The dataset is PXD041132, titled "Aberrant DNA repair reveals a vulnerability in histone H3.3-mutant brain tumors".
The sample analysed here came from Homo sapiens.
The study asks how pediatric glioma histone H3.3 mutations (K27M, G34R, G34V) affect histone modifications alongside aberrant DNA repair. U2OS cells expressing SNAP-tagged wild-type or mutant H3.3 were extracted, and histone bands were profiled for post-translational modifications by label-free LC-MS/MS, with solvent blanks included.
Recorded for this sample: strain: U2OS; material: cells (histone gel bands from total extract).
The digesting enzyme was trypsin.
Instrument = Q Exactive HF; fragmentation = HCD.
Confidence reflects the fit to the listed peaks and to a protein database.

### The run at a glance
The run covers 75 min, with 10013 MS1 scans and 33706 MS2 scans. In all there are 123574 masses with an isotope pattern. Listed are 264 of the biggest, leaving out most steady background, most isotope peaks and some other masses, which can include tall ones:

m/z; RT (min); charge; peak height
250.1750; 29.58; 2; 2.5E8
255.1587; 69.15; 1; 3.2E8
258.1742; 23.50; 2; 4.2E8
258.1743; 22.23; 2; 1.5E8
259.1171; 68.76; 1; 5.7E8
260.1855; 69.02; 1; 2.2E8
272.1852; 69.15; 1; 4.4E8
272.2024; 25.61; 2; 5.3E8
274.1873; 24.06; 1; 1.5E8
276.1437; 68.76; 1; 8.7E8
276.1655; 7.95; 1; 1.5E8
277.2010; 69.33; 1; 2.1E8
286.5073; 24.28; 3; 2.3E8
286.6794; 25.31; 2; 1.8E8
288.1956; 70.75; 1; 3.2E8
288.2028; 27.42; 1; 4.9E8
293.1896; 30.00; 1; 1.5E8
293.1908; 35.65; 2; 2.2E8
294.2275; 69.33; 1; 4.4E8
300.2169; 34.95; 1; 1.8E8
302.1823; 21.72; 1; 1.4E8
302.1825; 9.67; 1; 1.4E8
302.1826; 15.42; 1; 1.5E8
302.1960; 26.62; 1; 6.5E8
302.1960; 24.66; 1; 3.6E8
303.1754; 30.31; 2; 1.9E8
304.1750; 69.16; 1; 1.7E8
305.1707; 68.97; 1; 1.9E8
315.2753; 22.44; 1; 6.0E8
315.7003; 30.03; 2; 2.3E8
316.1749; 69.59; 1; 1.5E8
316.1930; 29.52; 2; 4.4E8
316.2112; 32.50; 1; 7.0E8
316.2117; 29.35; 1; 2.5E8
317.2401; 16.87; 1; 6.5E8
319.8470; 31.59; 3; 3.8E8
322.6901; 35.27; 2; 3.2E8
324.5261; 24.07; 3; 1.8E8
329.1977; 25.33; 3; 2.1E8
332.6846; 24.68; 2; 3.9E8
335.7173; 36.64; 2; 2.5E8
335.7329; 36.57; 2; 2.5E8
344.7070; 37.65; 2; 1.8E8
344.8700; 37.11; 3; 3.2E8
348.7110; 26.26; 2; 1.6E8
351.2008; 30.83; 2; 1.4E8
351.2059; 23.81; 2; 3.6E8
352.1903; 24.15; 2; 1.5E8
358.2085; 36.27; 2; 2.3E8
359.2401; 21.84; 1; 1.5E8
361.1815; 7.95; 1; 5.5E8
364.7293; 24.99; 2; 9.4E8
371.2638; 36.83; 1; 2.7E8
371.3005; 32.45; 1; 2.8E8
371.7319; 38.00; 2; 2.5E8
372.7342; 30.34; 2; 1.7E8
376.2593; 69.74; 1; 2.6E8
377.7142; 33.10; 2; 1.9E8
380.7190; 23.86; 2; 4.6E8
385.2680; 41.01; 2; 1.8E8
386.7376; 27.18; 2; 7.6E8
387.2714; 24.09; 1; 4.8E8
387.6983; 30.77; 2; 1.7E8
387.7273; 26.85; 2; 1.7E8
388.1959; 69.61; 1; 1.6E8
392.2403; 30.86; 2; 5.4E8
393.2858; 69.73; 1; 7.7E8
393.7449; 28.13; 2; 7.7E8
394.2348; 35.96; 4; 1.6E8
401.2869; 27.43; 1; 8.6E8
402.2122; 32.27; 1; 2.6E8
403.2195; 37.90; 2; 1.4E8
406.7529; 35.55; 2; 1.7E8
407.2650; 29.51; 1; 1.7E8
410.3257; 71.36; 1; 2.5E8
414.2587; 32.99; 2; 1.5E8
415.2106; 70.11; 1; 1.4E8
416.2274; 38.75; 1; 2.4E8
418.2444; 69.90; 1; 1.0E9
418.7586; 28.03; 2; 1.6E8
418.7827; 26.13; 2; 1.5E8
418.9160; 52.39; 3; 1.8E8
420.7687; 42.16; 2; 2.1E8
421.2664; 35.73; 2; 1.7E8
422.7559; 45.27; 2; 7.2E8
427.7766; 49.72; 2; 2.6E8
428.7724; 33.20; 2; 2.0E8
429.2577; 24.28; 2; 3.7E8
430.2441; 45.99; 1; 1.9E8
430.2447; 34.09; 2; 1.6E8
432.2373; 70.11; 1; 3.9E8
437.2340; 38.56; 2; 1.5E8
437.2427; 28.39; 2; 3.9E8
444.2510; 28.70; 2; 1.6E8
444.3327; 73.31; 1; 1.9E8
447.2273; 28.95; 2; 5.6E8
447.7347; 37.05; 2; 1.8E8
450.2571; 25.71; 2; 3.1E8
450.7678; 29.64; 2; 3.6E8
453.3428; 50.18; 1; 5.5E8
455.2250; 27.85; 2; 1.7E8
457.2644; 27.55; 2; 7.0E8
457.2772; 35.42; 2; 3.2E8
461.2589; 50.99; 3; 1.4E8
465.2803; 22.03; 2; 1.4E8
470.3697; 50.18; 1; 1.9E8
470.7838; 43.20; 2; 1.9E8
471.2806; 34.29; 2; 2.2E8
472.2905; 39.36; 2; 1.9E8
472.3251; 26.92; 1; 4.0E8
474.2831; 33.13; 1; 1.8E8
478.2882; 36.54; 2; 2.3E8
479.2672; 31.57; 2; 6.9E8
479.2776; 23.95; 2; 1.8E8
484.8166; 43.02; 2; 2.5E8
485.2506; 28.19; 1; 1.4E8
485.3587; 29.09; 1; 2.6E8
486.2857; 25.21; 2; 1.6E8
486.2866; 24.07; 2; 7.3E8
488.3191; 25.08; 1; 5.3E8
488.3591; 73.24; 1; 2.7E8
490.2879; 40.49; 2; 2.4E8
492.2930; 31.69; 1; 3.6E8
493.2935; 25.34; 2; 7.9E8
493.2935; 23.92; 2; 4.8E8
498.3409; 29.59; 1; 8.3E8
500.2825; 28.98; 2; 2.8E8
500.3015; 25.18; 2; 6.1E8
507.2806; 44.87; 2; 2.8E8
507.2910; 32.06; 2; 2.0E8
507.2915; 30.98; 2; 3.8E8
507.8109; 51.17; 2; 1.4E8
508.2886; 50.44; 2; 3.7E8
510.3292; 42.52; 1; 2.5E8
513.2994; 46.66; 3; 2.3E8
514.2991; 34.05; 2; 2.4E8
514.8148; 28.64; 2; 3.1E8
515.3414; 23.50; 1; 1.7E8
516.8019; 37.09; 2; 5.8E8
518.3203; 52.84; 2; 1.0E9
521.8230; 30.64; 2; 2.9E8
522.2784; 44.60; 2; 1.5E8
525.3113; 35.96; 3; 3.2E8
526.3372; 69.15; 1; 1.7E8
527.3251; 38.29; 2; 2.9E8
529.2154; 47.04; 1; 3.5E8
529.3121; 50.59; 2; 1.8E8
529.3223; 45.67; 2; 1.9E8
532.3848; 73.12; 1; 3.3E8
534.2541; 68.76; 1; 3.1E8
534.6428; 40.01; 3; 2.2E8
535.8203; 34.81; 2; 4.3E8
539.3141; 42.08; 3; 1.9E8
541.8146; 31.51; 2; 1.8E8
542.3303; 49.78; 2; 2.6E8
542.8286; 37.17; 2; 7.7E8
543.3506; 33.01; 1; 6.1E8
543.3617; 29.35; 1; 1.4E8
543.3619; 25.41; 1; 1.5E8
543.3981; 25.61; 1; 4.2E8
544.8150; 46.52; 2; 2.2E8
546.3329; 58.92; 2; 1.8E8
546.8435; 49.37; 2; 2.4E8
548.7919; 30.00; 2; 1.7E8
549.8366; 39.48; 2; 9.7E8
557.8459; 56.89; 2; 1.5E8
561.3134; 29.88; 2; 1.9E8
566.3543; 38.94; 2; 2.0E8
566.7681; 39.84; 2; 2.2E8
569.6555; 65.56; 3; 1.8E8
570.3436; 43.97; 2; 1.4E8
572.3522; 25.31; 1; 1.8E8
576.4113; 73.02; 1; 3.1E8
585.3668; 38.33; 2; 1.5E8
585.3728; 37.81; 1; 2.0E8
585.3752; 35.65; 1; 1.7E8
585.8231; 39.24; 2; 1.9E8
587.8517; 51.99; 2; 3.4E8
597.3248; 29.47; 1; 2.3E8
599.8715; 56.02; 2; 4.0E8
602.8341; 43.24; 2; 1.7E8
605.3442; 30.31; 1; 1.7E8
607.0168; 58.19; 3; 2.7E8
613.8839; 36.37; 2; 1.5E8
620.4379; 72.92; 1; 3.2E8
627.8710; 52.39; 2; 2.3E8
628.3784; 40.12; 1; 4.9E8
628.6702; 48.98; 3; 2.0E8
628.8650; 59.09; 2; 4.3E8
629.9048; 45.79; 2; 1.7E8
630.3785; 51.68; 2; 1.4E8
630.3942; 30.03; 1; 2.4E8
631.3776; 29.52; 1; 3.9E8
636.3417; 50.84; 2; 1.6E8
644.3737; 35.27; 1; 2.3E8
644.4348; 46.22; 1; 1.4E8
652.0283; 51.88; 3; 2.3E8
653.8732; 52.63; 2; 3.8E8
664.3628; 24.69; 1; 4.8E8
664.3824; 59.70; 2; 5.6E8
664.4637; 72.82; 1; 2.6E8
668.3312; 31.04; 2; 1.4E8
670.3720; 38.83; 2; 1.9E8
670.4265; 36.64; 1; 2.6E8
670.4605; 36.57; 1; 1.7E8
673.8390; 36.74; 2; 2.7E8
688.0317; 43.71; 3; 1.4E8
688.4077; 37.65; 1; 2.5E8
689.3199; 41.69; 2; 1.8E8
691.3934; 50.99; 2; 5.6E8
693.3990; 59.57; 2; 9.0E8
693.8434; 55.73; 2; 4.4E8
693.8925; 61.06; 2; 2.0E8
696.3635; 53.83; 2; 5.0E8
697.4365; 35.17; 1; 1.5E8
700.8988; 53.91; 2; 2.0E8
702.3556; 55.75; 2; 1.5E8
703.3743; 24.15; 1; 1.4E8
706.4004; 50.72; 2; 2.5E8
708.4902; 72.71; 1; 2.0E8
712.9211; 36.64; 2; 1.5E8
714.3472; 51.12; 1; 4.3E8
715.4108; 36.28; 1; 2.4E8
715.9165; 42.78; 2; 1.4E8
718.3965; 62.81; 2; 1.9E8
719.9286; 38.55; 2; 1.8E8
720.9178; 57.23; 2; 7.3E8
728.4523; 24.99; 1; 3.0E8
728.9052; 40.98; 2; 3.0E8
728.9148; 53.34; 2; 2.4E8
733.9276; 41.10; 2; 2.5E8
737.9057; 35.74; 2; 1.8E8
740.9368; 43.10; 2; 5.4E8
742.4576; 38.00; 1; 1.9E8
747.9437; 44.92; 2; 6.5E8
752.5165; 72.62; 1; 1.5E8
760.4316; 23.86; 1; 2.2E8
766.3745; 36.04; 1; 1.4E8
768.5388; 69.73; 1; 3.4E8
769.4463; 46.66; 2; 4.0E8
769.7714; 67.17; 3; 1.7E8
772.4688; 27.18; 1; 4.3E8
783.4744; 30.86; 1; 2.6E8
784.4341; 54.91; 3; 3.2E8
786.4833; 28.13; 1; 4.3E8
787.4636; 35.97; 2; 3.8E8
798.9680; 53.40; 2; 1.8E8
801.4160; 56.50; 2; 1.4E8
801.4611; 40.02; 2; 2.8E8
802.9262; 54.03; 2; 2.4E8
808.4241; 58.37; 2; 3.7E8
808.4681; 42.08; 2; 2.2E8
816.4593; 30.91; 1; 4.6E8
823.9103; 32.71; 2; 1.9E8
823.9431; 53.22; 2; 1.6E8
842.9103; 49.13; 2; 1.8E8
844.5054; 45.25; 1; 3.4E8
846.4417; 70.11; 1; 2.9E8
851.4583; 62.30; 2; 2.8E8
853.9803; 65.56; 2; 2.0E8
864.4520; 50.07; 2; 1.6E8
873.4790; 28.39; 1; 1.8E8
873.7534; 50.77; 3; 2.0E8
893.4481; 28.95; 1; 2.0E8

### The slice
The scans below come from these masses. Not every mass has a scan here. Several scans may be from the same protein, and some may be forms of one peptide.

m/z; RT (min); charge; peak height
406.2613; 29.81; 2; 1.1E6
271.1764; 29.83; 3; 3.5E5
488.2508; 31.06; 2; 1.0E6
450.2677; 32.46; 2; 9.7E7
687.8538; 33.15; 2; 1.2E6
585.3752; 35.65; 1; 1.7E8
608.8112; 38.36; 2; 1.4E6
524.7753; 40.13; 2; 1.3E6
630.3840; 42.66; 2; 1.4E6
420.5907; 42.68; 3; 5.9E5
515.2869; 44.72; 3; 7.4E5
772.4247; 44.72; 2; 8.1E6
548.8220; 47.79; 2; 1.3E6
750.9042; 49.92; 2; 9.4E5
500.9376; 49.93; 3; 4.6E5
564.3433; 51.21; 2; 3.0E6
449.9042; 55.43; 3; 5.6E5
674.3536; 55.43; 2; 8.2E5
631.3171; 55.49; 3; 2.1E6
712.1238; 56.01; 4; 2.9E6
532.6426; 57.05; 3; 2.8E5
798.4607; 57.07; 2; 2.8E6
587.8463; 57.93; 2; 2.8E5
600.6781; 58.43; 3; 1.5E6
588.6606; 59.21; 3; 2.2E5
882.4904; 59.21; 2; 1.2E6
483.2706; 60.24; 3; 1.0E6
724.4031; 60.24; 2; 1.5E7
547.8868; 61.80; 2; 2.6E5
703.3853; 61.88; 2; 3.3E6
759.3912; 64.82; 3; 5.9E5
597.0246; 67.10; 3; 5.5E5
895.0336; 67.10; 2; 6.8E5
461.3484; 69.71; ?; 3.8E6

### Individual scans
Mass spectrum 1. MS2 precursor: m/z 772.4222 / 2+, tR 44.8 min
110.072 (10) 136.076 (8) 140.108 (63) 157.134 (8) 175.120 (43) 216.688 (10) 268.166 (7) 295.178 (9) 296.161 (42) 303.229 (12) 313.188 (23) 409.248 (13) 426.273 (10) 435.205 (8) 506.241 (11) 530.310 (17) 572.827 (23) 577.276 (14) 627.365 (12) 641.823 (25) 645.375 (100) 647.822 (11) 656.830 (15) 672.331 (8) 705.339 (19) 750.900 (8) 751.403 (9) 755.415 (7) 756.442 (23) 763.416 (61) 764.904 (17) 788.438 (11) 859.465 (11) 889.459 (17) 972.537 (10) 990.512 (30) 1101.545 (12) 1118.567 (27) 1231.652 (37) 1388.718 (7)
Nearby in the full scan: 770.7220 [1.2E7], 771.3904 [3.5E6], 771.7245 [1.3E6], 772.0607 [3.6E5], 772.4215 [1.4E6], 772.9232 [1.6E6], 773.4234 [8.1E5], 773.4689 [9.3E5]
Peak annotations: 175.120 [y_1], 295.178 [b_2-H2O], 296.161 [b_2-NH3], 313.188 [b_2], 409.248 [b_3-NH3], 426.273 [b_3], 435.205 [y_3], 506.241 [y_4], 577.276 [y_5], 705.339 [y_6], 763.416 [precursor-H2O++], 889.459 [y_7], 990.512 [y_8], 1101.545 [y_9-NH3], 1118.567 [y_9], 1231.652 [y_10]
Peptide candidates:
1. QK(+56.03)LQTK(+56.03)QAAMER: 90%

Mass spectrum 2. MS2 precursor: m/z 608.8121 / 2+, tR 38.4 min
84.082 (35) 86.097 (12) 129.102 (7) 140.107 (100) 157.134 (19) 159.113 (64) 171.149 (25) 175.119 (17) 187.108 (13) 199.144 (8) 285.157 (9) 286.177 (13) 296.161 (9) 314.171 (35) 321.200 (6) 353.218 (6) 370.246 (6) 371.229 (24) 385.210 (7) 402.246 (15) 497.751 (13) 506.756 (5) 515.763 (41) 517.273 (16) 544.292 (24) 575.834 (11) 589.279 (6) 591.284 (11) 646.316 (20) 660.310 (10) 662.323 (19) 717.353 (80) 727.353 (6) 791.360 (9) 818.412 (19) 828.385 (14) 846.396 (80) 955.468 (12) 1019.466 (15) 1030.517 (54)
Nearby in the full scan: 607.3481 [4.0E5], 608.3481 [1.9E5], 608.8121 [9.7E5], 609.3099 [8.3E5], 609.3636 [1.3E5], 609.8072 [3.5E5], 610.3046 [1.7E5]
Peak annotations: 86.097 [L/I immonium], 159.113 [a_2], 175.119 [y_1], 187.108 [b_2], 286.177 [K(+56.03)E-CO internal], 296.161 [K(+56.03)E-H2O internal], 314.171 [K(+56.03)E internal], 353.218 [b_3-H2O], 371.229 [b_3], 385.210 [K(+56.03)EA internal], 402.246 [y_3], 506.756 [y_8-H2O++], 515.763 [y_8++], 517.273 [y_4], 646.316 [y_5], 717.353 [y_6], 828.385 [y_7-H2O], 846.396 [y_7], 1030.517 [y_8]
Peptide candidates:
1. SVK(+56.03)EAEDNIR: 90%

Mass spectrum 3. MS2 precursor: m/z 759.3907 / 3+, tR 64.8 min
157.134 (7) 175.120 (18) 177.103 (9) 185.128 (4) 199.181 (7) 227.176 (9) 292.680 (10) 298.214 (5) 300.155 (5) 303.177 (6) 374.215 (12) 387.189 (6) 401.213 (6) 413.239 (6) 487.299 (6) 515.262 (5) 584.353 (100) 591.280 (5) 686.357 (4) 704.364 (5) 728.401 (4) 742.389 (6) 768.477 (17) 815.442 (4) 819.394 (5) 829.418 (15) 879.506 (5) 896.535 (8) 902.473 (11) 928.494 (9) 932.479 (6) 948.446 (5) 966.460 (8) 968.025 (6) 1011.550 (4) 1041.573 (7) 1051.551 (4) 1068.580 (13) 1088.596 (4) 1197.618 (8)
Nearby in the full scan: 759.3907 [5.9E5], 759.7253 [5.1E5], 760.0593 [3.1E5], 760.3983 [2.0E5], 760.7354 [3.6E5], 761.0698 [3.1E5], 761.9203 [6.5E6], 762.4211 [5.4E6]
Peak annotations: 157.134 [LA-CO internal], 175.120 [y_1], 177.103 [a_2], 185.128 [LA internal], 292.680 [y_5++], 298.214 [K(+56.03)L internal], 300.155 [DK(+56.03) internal], 303.177 [y_2], 374.215 [y_3], 387.189 [SDK(+56.03) internal], 413.239 [DK(+56.03)L internal], 487.299 [y_4], 584.353 [y_5], 591.280 [b_5], 686.357 [b_6-H2O], 704.364 [b_6], 768.477 [y_6], 819.394 [b_7], 879.506 [y_7-NH3], 896.535 [y_7], 948.446 [b_8-H2O], 966.460 [b_8], 1051.551 [y_9-NH3], 1068.580 [y_9], 1197.618 [y_10]
Peptide candidates:
1. GFSDK(+56.03)LDFLEGDQK(+56.03)PLAQR: 90%

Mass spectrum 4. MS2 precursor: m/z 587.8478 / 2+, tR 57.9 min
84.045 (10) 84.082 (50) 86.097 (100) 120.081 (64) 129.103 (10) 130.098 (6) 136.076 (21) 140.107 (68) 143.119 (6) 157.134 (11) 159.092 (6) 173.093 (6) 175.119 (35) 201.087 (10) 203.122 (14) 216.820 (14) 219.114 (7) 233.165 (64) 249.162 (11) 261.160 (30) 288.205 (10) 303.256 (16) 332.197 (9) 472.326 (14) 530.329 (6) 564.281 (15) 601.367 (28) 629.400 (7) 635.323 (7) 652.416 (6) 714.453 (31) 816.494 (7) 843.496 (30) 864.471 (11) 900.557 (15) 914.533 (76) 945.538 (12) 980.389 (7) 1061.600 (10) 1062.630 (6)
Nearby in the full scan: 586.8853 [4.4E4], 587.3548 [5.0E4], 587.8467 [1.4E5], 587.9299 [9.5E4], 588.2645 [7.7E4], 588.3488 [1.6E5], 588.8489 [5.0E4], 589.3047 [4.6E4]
Peak annotations: 84.045 [E-H2O immonium], 86.097 [L/I immonium], 120.081 [F immonium], 173.093 [AE-CO internal], 175.119 [y_1], 201.087 [AE internal], 219.114 [FA internal], 233.165 [a_2], 261.160 [b_2], 332.197 [b_3], 472.326 [y_3], 601.367 [y_4], 714.453 [y_5], 843.496 [y_6], 914.533 [y_7], 1061.600 [y_8]
Peptide candidates:
1. LFAELEIK(+56.03)R: 90%

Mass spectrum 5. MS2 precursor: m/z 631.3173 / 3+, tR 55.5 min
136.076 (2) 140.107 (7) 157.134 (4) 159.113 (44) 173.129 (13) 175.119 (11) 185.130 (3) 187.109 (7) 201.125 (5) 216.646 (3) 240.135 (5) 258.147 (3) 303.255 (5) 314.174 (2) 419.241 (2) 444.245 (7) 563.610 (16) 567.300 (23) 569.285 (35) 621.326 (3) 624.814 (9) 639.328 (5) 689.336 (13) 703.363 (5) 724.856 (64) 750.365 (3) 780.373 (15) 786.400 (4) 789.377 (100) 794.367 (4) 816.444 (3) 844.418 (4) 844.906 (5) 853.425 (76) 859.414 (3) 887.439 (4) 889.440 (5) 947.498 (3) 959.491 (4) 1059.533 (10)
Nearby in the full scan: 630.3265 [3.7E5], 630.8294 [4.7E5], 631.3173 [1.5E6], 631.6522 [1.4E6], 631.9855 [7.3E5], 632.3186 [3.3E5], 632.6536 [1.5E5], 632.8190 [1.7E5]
Relative to scan 2, the neutral mass is about 675.32 Da heavier. The peaks in common include that scan's b_2 and y_1. Moved by the same mass, divided by the ion's charge: that scan's y_8++ to 853.425 (y_14++ here).
Peak annotations: 159.113 [a_2], 175.119 [y_1], 187.109 [b_2], 258.147 [b_5++], 444.245 [b_4], 567.300 [y_9++], 569.285 [y_14+++], 621.326 [y_5], 624.814 [y_10++], 689.336 [y_11++], 724.856 [y_12++], 750.365 [y_6], 780.373 [y_13-H2O++], 789.377 [y_13++], 844.418 [y_14-H2O++], 844.906 [y_14-NH3++], 853.425 [y_14++], 859.414 [b_15++], 889.440 [y_7-NH3]
Peptide candidates:
1. SVKEAEDNIREMLMAR: 99%

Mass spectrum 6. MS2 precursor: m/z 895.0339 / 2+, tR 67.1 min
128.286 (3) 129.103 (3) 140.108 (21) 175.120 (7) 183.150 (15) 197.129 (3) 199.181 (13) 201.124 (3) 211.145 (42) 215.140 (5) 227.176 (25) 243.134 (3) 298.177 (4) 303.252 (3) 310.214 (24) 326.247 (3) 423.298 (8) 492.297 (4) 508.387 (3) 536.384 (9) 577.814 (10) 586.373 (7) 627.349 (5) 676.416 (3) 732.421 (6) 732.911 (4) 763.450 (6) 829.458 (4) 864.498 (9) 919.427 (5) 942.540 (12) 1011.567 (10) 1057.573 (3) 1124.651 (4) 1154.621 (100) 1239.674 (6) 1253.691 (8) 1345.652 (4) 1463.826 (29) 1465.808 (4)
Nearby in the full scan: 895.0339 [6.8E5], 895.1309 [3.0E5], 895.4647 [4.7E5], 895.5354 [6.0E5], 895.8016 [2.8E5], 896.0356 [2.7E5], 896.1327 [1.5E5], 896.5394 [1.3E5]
Peak annotations: 175.120 [y_1], 183.150 [PL-CO internal], 197.129 [VP internal], 199.181 [a_2], 211.145 [PL internal], 227.176 [b_2], 310.214 [LVP internal], 326.247 [b_3], 423.298 [b_4], 508.387 [a_5], 536.384 [b_5], 577.814 [y_10++], 586.373 [y_5], 627.349 [y_11++], 732.421 [y_13++], 829.458 [y_7], 942.540 [y_8], 1057.573 [y_9], 1154.621 [y_10], 1253.691 [y_11], 1463.826 [y_13]
Peptide candidates:
1. LLVPLVPDLQDVAQLR: 99%

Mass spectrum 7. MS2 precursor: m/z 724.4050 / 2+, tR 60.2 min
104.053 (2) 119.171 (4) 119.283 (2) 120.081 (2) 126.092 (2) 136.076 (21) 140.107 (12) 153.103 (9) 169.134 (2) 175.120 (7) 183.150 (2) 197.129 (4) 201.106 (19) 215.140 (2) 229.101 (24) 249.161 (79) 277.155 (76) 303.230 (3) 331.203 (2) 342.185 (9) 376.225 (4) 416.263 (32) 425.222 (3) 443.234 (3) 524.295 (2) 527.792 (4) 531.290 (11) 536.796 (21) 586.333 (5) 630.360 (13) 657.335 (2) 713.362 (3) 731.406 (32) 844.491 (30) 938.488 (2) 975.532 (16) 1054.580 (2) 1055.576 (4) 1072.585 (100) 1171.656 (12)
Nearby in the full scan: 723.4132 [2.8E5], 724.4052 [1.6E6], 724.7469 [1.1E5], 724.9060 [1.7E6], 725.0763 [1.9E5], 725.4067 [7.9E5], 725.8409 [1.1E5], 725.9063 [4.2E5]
Peak annotations: 104.053 [M immonium], 136.076 [Y immonium], 169.134 [VP-CO internal], 175.120 [y_1], 197.129 [VP internal], 201.106 [PM-CO internal], 215.140 [LT internal], 229.101 [PM internal], 249.161 [a_2], 277.155 [b_2], 342.185 [PML internal], 376.225 [b_3], 416.263 [y_3], 443.234 [PMLT internal], 527.792 [y_9-H2O++], 531.290 [y_4], 536.796 [y_9++], 586.333 [y_10++], 630.360 [y_5], 731.406 [y_6], 844.491 [y_7], 975.532 [y_8], 1054.580 [y_9-H2O], 1072.585 [y_9], 1171.656 [y_10]
Peptide candidates:
1. YIVPMLTVDGK(+56.03)R: 90%

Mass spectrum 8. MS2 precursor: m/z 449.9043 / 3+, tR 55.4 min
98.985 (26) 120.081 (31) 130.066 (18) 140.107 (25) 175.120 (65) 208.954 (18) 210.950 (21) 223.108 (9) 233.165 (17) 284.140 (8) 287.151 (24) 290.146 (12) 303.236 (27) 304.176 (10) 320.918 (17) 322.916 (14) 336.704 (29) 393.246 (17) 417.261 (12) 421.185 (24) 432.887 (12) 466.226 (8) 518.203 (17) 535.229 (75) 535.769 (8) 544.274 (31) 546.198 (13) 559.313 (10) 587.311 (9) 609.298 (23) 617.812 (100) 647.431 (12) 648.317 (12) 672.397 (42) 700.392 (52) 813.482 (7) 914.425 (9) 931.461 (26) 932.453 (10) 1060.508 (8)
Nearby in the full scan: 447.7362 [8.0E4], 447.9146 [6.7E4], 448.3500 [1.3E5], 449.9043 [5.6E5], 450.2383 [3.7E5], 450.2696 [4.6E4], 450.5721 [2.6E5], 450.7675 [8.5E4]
Peak annotations: 120.081 [F immonium], 175.120 [y_1], 233.165 [a_2], 284.140 [PW internal], 290.146 [y_2], 304.176 [FR internal], 417.261 [b_3], 421.185 [y_3], 466.226 [y_7++], 518.203 [y_4-NH3], 535.229 [y_4], 535.769 [y_8-NH3++], 544.274 [y_8++], 587.311 [FRPW internal], 609.298 [y_9-NH3++], 617.812 [y_9++], 648.317 [y_5], 672.397 [a_5], 700.392 [b_5], 813.482 [b_6], 914.425 [y_7-NH3], 931.461 [y_7]
Peptide candidates:
1. LFRPWLNMDR: 99%

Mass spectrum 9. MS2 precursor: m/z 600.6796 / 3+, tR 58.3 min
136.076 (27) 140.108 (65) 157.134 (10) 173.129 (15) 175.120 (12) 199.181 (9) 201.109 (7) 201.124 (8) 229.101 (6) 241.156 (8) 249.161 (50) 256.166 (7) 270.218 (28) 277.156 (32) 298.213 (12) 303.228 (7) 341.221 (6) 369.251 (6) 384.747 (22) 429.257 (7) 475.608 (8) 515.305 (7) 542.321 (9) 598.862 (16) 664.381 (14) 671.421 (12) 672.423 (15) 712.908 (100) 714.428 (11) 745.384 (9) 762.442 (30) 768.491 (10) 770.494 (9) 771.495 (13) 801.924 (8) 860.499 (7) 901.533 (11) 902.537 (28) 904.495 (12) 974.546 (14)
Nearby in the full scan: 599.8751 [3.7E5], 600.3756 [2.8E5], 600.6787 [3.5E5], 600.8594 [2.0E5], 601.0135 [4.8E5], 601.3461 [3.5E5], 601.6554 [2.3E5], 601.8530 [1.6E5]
Relative to scan 7, this peptide measures about 352.22 Da heavier. Recurring here: scan 7's b_2 and y_1. Moved by the same mass, divided by the ion's charge: scan 7's y_3 to 768.491 (y_6 here), y_9++ to 712.908 (y_12++ here), y_10++ to 762.442 (y_13++ here).
Peak annotations: 136.076 [Y immonium], 173.129 [TV-CO internal], 175.120 [y_1], 201.124 [TV internal], 229.101 [PM internal], 249.161 [a_2], 277.156 [b_2], 384.747 [y_6++], 475.608 [y_12+++], 542.321 [y_9++], 598.862 [y_10++], 664.381 [y_11++], 712.908 [y_12++], 762.442 [y_13++], 768.491 [y_6]
Peptide candidates:
1. YIVPMLTVDGK(+56.03)RVPR: 80%

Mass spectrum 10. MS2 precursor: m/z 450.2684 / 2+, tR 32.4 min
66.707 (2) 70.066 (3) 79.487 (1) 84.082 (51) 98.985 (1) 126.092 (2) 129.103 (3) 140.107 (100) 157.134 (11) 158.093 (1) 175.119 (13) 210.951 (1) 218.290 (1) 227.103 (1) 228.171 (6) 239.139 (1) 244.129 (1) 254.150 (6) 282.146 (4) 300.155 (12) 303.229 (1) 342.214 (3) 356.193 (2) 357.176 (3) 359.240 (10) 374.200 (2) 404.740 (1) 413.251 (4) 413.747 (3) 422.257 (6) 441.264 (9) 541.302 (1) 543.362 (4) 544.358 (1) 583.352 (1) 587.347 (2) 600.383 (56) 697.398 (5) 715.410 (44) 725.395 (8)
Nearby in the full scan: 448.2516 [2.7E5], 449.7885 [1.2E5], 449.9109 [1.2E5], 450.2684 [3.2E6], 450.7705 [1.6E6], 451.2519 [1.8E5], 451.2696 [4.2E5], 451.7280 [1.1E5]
Peak annotations: 158.093 [y_1-NH3], 175.119 [y_1], 282.146 [b_3-H2O], 300.155 [b_3], 342.214 [y_3-NH3], 357.176 [b_4], 359.240 [y_3], 441.264 [precursor-H2O++], 541.302 [b_5], 543.362 [y_4], 583.352 [y_5-NH3], 600.383 [y_5]
Peptide candidates:
1. AEVGK(+56.03)ALR: 90%

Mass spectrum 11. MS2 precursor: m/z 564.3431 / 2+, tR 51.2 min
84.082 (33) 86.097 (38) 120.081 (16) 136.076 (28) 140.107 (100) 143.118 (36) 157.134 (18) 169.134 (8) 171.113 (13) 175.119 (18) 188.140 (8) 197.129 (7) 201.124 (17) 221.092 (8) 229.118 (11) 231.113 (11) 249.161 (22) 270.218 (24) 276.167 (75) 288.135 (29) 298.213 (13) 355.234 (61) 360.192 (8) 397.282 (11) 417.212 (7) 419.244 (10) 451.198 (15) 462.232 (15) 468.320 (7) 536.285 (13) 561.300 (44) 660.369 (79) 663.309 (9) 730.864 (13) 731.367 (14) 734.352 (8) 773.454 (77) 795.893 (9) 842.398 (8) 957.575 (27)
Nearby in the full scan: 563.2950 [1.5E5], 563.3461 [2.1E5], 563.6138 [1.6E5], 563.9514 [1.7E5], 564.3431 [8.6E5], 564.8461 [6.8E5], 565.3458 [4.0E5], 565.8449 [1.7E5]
Peak annotations: 86.097 [L/I immonium], 143.118 [a_2], 171.113 [b_2], 175.119 [y_1], 270.218 [IK(+56.03)-CO internal], 276.167 [y_2], 298.213 [IK(+56.03) internal], 355.234 [b_3], 397.282 [K(+56.03)LV internal], 462.232 [y_4], 468.320 [b_4], 561.300 [y_5], 660.369 [y_6], 773.454 [y_7], 957.575 [y_8]
Peptide candidates:
1. GIK(+56.03)LVVADTR: 90%

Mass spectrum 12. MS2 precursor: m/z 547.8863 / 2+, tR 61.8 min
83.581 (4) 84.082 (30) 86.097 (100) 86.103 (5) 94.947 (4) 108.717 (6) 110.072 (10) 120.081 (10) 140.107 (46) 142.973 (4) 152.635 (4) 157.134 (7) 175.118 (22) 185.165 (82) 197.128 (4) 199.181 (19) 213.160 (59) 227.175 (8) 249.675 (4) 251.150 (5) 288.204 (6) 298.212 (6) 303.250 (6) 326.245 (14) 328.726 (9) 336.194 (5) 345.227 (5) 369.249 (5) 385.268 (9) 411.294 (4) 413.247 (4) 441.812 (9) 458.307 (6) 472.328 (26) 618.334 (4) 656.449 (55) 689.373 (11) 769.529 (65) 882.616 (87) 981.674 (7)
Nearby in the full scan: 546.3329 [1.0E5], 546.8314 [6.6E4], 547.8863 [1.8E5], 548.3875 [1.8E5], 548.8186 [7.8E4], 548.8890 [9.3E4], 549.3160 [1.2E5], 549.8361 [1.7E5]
Peak annotations: 86.097 [L/I immonium], 175.118 [y_1], 185.165 [a_2], 199.181 [LL-CO internal], 213.160 [b_2], 227.175 [LL internal], 288.204 [y_2], 298.212 [LK(+56.03) internal], 326.245 [b_3], 328.726 [y_4++], 369.249 [K(+56.03)K(+56.03) internal], 385.268 [y_5++], 411.294 [LLK(+56.03) internal], 441.812 [y_6++], 472.328 [y_3], 656.449 [y_4], 769.529 [y_5], 882.616 [y_6], 981.674 [y_7]
Peptide candidates:
1. LVLLK(+56.03)K(+56.03)LR: 90%

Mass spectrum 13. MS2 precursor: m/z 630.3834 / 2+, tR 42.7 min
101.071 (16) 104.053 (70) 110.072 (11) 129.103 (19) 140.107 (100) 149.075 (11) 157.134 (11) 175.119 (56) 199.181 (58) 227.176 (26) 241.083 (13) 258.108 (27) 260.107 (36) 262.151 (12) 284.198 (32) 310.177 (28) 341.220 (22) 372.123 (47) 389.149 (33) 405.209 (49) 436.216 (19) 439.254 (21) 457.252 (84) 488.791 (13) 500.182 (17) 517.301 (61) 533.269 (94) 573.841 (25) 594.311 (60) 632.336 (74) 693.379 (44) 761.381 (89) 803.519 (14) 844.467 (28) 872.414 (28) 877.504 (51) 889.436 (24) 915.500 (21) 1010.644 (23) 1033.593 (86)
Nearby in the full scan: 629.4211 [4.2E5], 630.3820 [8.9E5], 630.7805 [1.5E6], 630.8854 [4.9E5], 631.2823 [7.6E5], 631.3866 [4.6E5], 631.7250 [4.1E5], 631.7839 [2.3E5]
Peak annotations: 101.071 [Q immonium], 110.072 [H immonium], 175.119 [y_1], 199.181 [a_2], 227.176 [b_2], 284.198 [b_3], 341.220 [GVK(+56.03) internal], 439.254 [y_7++], 457.252 [y_4], 488.791 [y_8++], 517.301 [y_9++], 573.841 [y_10++], 594.311 [y_5], 693.379 [y_6], 803.519 [b_7], 877.504 [y_7], 1033.593 [y_9]
Peptide candidates:
1. IIGVK(+56.03)VHPGQR: 90%

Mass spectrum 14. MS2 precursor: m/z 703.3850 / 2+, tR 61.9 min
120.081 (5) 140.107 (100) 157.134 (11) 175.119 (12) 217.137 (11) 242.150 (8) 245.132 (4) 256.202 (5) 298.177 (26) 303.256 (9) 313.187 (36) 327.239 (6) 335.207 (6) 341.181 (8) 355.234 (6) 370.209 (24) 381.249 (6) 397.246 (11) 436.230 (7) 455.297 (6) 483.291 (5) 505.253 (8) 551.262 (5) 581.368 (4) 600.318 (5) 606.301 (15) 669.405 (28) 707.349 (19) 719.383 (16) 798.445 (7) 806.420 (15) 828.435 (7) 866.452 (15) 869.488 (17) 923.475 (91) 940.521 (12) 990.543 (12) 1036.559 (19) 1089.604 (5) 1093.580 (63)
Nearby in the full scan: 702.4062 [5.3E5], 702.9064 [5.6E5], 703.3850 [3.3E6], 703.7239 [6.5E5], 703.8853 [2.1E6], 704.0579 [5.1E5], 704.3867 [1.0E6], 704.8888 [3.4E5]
Peak annotations: 120.081 [F immonium], 175.119 [y_1], 242.150 [K(+56.03)G internal], 313.187 [b_3], 355.234 [K(+56.03)GI internal], 370.209 [b_4], 455.297 [a_5], 483.291 [b_5], 505.253 [y_4], 606.301 [y_5], 719.383 [y_6], 866.452 [y_7], 923.475 [y_8], 1036.559 [y_9], 1093.580 [y_10]
Peptide candidates:
1. GAK(+56.03)GIGFLTSGWR: 90%

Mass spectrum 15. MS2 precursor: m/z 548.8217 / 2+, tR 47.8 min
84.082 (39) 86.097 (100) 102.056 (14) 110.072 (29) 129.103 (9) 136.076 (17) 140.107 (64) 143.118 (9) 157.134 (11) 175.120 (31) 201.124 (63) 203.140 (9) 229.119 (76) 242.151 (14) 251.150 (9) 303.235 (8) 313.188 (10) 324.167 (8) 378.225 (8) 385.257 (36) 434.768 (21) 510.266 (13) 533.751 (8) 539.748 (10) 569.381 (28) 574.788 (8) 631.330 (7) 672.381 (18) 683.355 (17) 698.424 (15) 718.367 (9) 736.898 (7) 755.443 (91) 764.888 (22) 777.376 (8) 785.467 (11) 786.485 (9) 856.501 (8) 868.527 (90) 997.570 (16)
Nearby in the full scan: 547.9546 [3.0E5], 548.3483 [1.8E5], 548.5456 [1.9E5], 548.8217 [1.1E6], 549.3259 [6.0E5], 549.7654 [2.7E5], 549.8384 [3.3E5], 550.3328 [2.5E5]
Peak annotations: 86.097 [L/I immonium], 102.056 [E immonium], 175.120 [y_1], 201.124 [a_2], 229.119 [b_2], 378.225 [y_6++], 385.257 [y_3], 434.768 [y_7++], 569.381 [y_4], 698.424 [y_5], 755.443 [y_6], 868.527 [y_7], 997.570 [y_8]
Peptide candidates:
1. VELGEK(+56.03)PLR: 90%

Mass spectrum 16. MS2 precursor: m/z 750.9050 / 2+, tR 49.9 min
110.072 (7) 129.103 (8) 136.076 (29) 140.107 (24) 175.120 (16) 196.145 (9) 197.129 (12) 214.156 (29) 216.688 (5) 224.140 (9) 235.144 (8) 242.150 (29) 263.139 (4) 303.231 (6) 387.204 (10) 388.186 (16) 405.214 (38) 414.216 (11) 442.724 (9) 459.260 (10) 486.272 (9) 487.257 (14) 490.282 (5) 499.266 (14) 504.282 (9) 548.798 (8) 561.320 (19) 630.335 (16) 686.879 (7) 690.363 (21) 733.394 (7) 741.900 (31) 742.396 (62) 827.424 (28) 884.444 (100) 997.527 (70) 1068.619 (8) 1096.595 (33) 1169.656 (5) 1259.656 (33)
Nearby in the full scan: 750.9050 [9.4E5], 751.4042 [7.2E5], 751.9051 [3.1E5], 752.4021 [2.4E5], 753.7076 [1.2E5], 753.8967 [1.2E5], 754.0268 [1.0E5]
Peak annotations: 110.072 [H immonium], 136.076 [Y immonium], 175.120 [y_1], 214.156 [a_2], 224.140 [b_2-H2O], 235.144 [YV-CO internal], 242.150 [b_2], 263.139 [YV internal], 387.204 [b_3-H2O], 388.186 [b_3-NH3], 405.214 [b_3], 414.216 [y_6++], 442.724 [y_7++], 486.272 [b_4-H2O], 487.257 [b_4-NH3], 490.282 [y_3], 499.266 [y_8++], 504.282 [b_4], 548.798 [y_9++], 561.320 [y_4], 630.335 [y_10++], 686.879 [y_11++], 690.363 [y_5], 741.900 [precursor-H2O++], 742.396 [precursor-NH3++], 827.424 [y_6], 884.444 [y_7], 997.527 [y_8], 1096.595 [y_9], 1259.656 [y_10]
Peptide candidates:
1. QLYVLGHEAMK(+56.03)R: 90%

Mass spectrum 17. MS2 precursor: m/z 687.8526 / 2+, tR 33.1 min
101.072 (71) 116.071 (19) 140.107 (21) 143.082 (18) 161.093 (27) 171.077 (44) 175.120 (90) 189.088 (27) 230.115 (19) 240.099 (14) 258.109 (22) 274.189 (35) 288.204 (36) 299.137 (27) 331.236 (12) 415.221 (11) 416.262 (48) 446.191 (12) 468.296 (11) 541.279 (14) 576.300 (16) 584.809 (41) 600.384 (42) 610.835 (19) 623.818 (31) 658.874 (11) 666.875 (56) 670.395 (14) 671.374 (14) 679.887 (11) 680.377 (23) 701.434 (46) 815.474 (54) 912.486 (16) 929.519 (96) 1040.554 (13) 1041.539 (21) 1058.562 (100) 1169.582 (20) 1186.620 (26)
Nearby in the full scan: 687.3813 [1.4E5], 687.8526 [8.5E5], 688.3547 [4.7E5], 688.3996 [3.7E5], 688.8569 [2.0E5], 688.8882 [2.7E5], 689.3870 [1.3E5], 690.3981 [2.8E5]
Peak annotations: 101.072 [Q immonium], 161.093 [a_2], 171.077 [b_2-H2O], 175.120 [y_1], 189.088 [b_2], 230.115 [TQ internal], 240.099 [QE-H2O internal], 258.109 [QE internal], 288.204 [y_2], 299.137 [b_3-H2O], 416.262 [y_3], 446.191 [b_4], 584.809 [y_9-H2O++], 600.384 [y_4], 701.434 [y_5], 815.474 [y_6], 912.486 [y_7-NH3], 929.519 [y_7], 1040.554 [y_8-H2O], 1041.539 [y_8-NH3], 1058.562 [y_8], 1186.620 [y_9]
Peptide candidates:
1. STQENNTK(+56.03)QLR: 90%

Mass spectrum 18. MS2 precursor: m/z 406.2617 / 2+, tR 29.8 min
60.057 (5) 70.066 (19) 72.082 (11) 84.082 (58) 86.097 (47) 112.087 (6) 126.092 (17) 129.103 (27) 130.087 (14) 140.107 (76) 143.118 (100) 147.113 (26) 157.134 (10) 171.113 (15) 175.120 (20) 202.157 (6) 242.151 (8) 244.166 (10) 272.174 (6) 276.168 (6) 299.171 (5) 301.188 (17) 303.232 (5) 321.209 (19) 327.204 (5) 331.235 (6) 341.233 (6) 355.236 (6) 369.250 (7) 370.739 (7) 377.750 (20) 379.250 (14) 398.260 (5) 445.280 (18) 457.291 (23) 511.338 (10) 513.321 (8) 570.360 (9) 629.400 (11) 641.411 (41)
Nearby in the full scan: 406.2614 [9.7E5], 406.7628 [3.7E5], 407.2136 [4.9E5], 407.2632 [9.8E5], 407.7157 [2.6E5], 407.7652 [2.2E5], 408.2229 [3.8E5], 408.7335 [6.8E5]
Peak annotations: 70.066 [P immonium], 84.082 [K-NH3 immonium], 86.097 [L/I immonium], 112.087 [R-NH3 immonium], 129.103 [y_1-H2O], 130.087 [y_1-NH3], 143.118 [a_2], 147.113 [y_1], 171.113 [b_2], 301.188 [y_3], 321.209 [y_5++], 341.233 [K(+56.03)R internal], 355.236 [b_3], 377.750 [y_6++], 457.291 [y_4], 511.338 [b_4], 641.411 [y_5]
Peptide candidates:
1. GLK(+56.03)RPGK: 90%

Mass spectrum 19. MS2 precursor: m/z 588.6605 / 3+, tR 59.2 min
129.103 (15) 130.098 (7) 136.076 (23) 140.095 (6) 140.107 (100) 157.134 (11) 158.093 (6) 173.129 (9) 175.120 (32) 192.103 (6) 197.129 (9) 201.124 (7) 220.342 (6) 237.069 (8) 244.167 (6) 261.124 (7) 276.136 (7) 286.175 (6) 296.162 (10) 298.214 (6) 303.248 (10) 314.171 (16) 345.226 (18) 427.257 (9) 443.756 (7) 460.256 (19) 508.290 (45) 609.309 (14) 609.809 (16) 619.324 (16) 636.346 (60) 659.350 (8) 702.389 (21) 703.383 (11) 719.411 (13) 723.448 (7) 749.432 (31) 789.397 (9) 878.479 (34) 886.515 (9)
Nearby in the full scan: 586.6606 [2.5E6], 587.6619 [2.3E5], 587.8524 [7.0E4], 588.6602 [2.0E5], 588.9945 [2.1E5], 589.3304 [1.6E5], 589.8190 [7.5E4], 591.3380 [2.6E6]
Peak annotations: 136.076 [Y immonium], 158.093 [y_1-NH3], 175.120 [y_1], 276.136 [b_2], 286.175 [K(+56.03)E-CO internal], 296.162 [K(+56.03)E-H2O internal], 298.214 [LK(+56.03) internal], 314.171 [K(+56.03)E internal], 345.226 [y_3], 427.257 [K(+56.03)EL internal], 443.756 [b_6++], 460.256 [b_3], 508.290 [y_4], 619.324 [y_5-NH3], 636.346 [y_5], 702.389 [b_5], 749.432 [y_6], 878.479 [y_7], 886.515 [b_6]
Peptide candidates:
1. FQK(+56.03)ELK(+56.03)EIQYGIR: 90%

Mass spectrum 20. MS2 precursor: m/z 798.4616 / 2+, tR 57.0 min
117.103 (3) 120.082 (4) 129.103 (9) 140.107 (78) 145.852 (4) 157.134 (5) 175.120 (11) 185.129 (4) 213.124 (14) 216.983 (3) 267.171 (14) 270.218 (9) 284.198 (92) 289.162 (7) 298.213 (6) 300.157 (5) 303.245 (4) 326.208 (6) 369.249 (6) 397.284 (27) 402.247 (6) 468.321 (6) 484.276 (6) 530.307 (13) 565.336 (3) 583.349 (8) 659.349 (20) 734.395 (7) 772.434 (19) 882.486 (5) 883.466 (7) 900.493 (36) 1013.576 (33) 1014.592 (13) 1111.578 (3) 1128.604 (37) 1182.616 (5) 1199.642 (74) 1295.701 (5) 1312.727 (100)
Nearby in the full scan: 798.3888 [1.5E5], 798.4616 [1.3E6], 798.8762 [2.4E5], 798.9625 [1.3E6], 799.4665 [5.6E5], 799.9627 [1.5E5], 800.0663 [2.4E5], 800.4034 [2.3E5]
Peak annotations: 157.134 [LA-CO internal], 175.120 [y_1], 185.129 [LA internal], 267.171 [b_2-NH3], 270.218 [K(+56.03)L-CO internal], 284.198 [b_2], 289.162 [y_2], 298.213 [K(+56.03)L internal], 300.157 [LAD internal], 369.249 [K(+56.03)LA internal], 397.284 [b_3], 402.247 [y_3], 468.321 [b_4], 484.276 [K(+56.03)LAD internal], 530.307 [y_4], 565.336 [b_5-H2O], 583.349 [b_5], 659.349 [y_5], 772.434 [y_6], 882.486 [y_7-H2O], 883.466 [y_7-NH3], 900.493 [y_7], 1013.576 [y_8], 1111.578 [y_9-NH3], 1128.604 [y_9], 1182.616 [y_10-NH3], 1199.642 [y_10], 1295.701 [y_11-NH3], 1312.727 [y_11]
Peptide candidates:
1. VK(+56.03)LADIQIEQLNR: 90%

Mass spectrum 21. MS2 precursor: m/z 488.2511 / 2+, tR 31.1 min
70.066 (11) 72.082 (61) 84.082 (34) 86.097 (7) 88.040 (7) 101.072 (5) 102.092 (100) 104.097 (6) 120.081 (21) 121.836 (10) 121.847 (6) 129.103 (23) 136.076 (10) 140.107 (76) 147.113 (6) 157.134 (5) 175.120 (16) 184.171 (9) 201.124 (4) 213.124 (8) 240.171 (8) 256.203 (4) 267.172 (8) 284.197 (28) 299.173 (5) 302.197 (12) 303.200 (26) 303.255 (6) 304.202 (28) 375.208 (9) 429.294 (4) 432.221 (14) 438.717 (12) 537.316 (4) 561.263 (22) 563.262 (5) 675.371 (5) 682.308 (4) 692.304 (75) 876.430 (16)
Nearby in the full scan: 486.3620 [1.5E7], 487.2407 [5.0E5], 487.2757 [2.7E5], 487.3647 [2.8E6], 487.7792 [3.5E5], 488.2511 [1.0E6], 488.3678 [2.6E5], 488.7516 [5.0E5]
Peak annotations: 72.082 [V immonium], 101.072 [Q immonium], 256.203 [a_2], 267.172 [b_2-NH3], 284.197 [b_2], 432.221 [y_3], 438.717 [y_6++], 561.263 [y_4], 692.304 [y_5], 876.430 [y_6]
Peptide candidates:
1. VK(+56.03)MEQRE: 90%

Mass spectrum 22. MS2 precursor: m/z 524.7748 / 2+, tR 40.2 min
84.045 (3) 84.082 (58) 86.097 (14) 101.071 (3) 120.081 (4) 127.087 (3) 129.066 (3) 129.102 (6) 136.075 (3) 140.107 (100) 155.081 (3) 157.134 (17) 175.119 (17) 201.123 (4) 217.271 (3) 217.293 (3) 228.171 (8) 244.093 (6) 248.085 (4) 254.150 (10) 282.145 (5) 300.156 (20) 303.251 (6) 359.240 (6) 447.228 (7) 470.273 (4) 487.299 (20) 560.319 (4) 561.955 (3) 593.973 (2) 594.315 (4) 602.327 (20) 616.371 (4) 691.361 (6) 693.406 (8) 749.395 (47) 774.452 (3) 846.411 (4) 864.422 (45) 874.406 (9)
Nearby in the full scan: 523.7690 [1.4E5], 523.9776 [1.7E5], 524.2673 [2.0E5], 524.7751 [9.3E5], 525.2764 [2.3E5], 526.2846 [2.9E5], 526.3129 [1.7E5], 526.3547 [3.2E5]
Peak annotations: 84.045 [Q-NH3 immonium], 101.071 [Q immonium], 120.081 [F immonium], 157.134 [a_1], 175.119 [y_1], 244.093 [DQ internal], 282.145 [b_2-H2O], 300.156 [b_2], 359.240 [y_2], 447.228 [b_3], 470.273 [y_3-NH3], 487.299 [y_3], 602.327 [y_4], 749.395 [y_5], 846.411 [y_6-H2O], 864.422 [y_6]
Peptide candidates:
1. K(+56.03)DFDQK(+56.03)R: 75%
2. (+56.03)-KDFDQK(+56.03)R: 10%

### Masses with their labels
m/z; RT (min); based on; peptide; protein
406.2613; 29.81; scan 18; GLK(+56.03)RPGK; EBNA1BP2
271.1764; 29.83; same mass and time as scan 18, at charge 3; GLK(+56.03)RPGK; EBNA1BP2
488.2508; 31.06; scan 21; VK(+56.03)MEQRE; DNAJC8
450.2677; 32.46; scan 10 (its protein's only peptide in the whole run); AEVGK(+56.03)ALR; TGM7 (rests on one peptide)
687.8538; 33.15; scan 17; STQENNTK(+56.03)QLR; TIAL1
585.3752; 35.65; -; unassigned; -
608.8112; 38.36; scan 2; SVK(+56.03)EAEDNIR; PFDN1
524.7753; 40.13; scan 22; K(+56.03)DFDQK(+56.03)R (site uncertain); RIOX2
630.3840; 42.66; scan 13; IIGVK(+56.03)VHPGQR; ESYT1
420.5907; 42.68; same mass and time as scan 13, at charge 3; IIGVK(+56.03)VHPGQR; ESYT1
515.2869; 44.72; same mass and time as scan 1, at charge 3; QK(+56.03)LQTK(+56.03)QAAMER; EBNA1BP2
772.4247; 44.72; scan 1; QK(+56.03)LQTK(+56.03)QAAMER; EBNA1BP2
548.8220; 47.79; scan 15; VELGEK(+56.03)PLR; ESYT1
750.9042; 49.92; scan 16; QLYVLGHEAMK(+56.03)R; UBA1
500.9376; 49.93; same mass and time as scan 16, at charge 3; QLYVLGHEAMK(+56.03)R; UBA1
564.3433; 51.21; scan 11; GIK(+56.03)LVVADTR; UBA1
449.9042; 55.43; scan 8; LFRPWLNMDR; BCAT2
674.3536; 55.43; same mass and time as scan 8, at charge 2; LFRPWLNMDR; BCAT2
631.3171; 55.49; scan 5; SVKEAEDNIREMLMAR; PFDN1
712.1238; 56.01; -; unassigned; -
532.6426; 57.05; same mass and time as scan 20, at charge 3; VK(+56.03)LADIQIEQLNR; PFDN1
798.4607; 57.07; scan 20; VK(+56.03)LADIQIEQLNR; PFDN1
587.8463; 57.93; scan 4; LFAELEIK(+56.03)R; DNAJC8
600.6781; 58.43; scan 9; YIVPMLTVDGK(+56.03)RVPR (uncertain); AKR1A1, if the peptide is right
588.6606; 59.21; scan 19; FQK(+56.03)ELK(+56.03)EIQYGIR; BCAT2
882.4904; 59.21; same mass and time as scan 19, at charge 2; FQK(+56.03)ELK(+56.03)EIQYGIR; BCAT2
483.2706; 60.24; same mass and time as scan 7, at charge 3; YIVPMLTVDGK(+56.03)R; AKR1A1
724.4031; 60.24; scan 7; YIVPMLTVDGK(+56.03)R; AKR1A1
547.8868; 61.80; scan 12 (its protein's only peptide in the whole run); LVLLK(+56.03)K(+56.03)LR; GATAD2A (or a close relative) (rests on one peptide)
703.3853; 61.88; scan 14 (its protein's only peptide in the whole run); GAK(+56.03)GIGFLTSGWR; MRPL41 (rests on one peptide)
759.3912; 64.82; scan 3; GFSDK(+56.03)LDFLEGDQK(+56.03)PLAQR; EBNA1BP2
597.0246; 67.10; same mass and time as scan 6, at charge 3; LLVPLVPDLQDVAQLR; ESYT1
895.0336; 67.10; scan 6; LLVPLVPDLQDVAQLR; ESYT1
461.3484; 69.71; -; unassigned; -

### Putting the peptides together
- Scans 1, 3 and 18: 3 peptides of Probable rRNA-processing protein EBP2 (EBNA1BP2, Q99848). These scans cover residues 152-163, 205-223 and 280-286 of its 306 residues.
- Scans 2, 5 and 20: 3 peptides of Prefoldin subunit 1 (PFDN1, O60925). These scans cover residues 27-39 and 104-119 of its 122 residues.
- Scans 4 and 21: 2 peptides of DnaJ homolog subfamily C member 8 (DNAJC8, O75937). These scans cover residues 169-177 and 247-253 of its 253 residues.
- Scans 6, 13 and 15: 3 peptides of Extended synaptotagmin-1 (ESYT1, Q9BSJ8). These scans cover residues 184-203 and 308-323 of its 1104 residues.
- Scans 8 and 19: 2 peptides of Branched-chain-amino-acid aminotransferase, mitochondrial (BCAT2, O15382). These scans cover residues 117-126 and 372-384 of its 392 residues.
- Scans 11 and 16: 2 peptides of Ubiquitin-like modifier-activating enzyme 1 (UBA1, P22314). These scans cover residues 58-69 and 183-192 of its 1058 residues.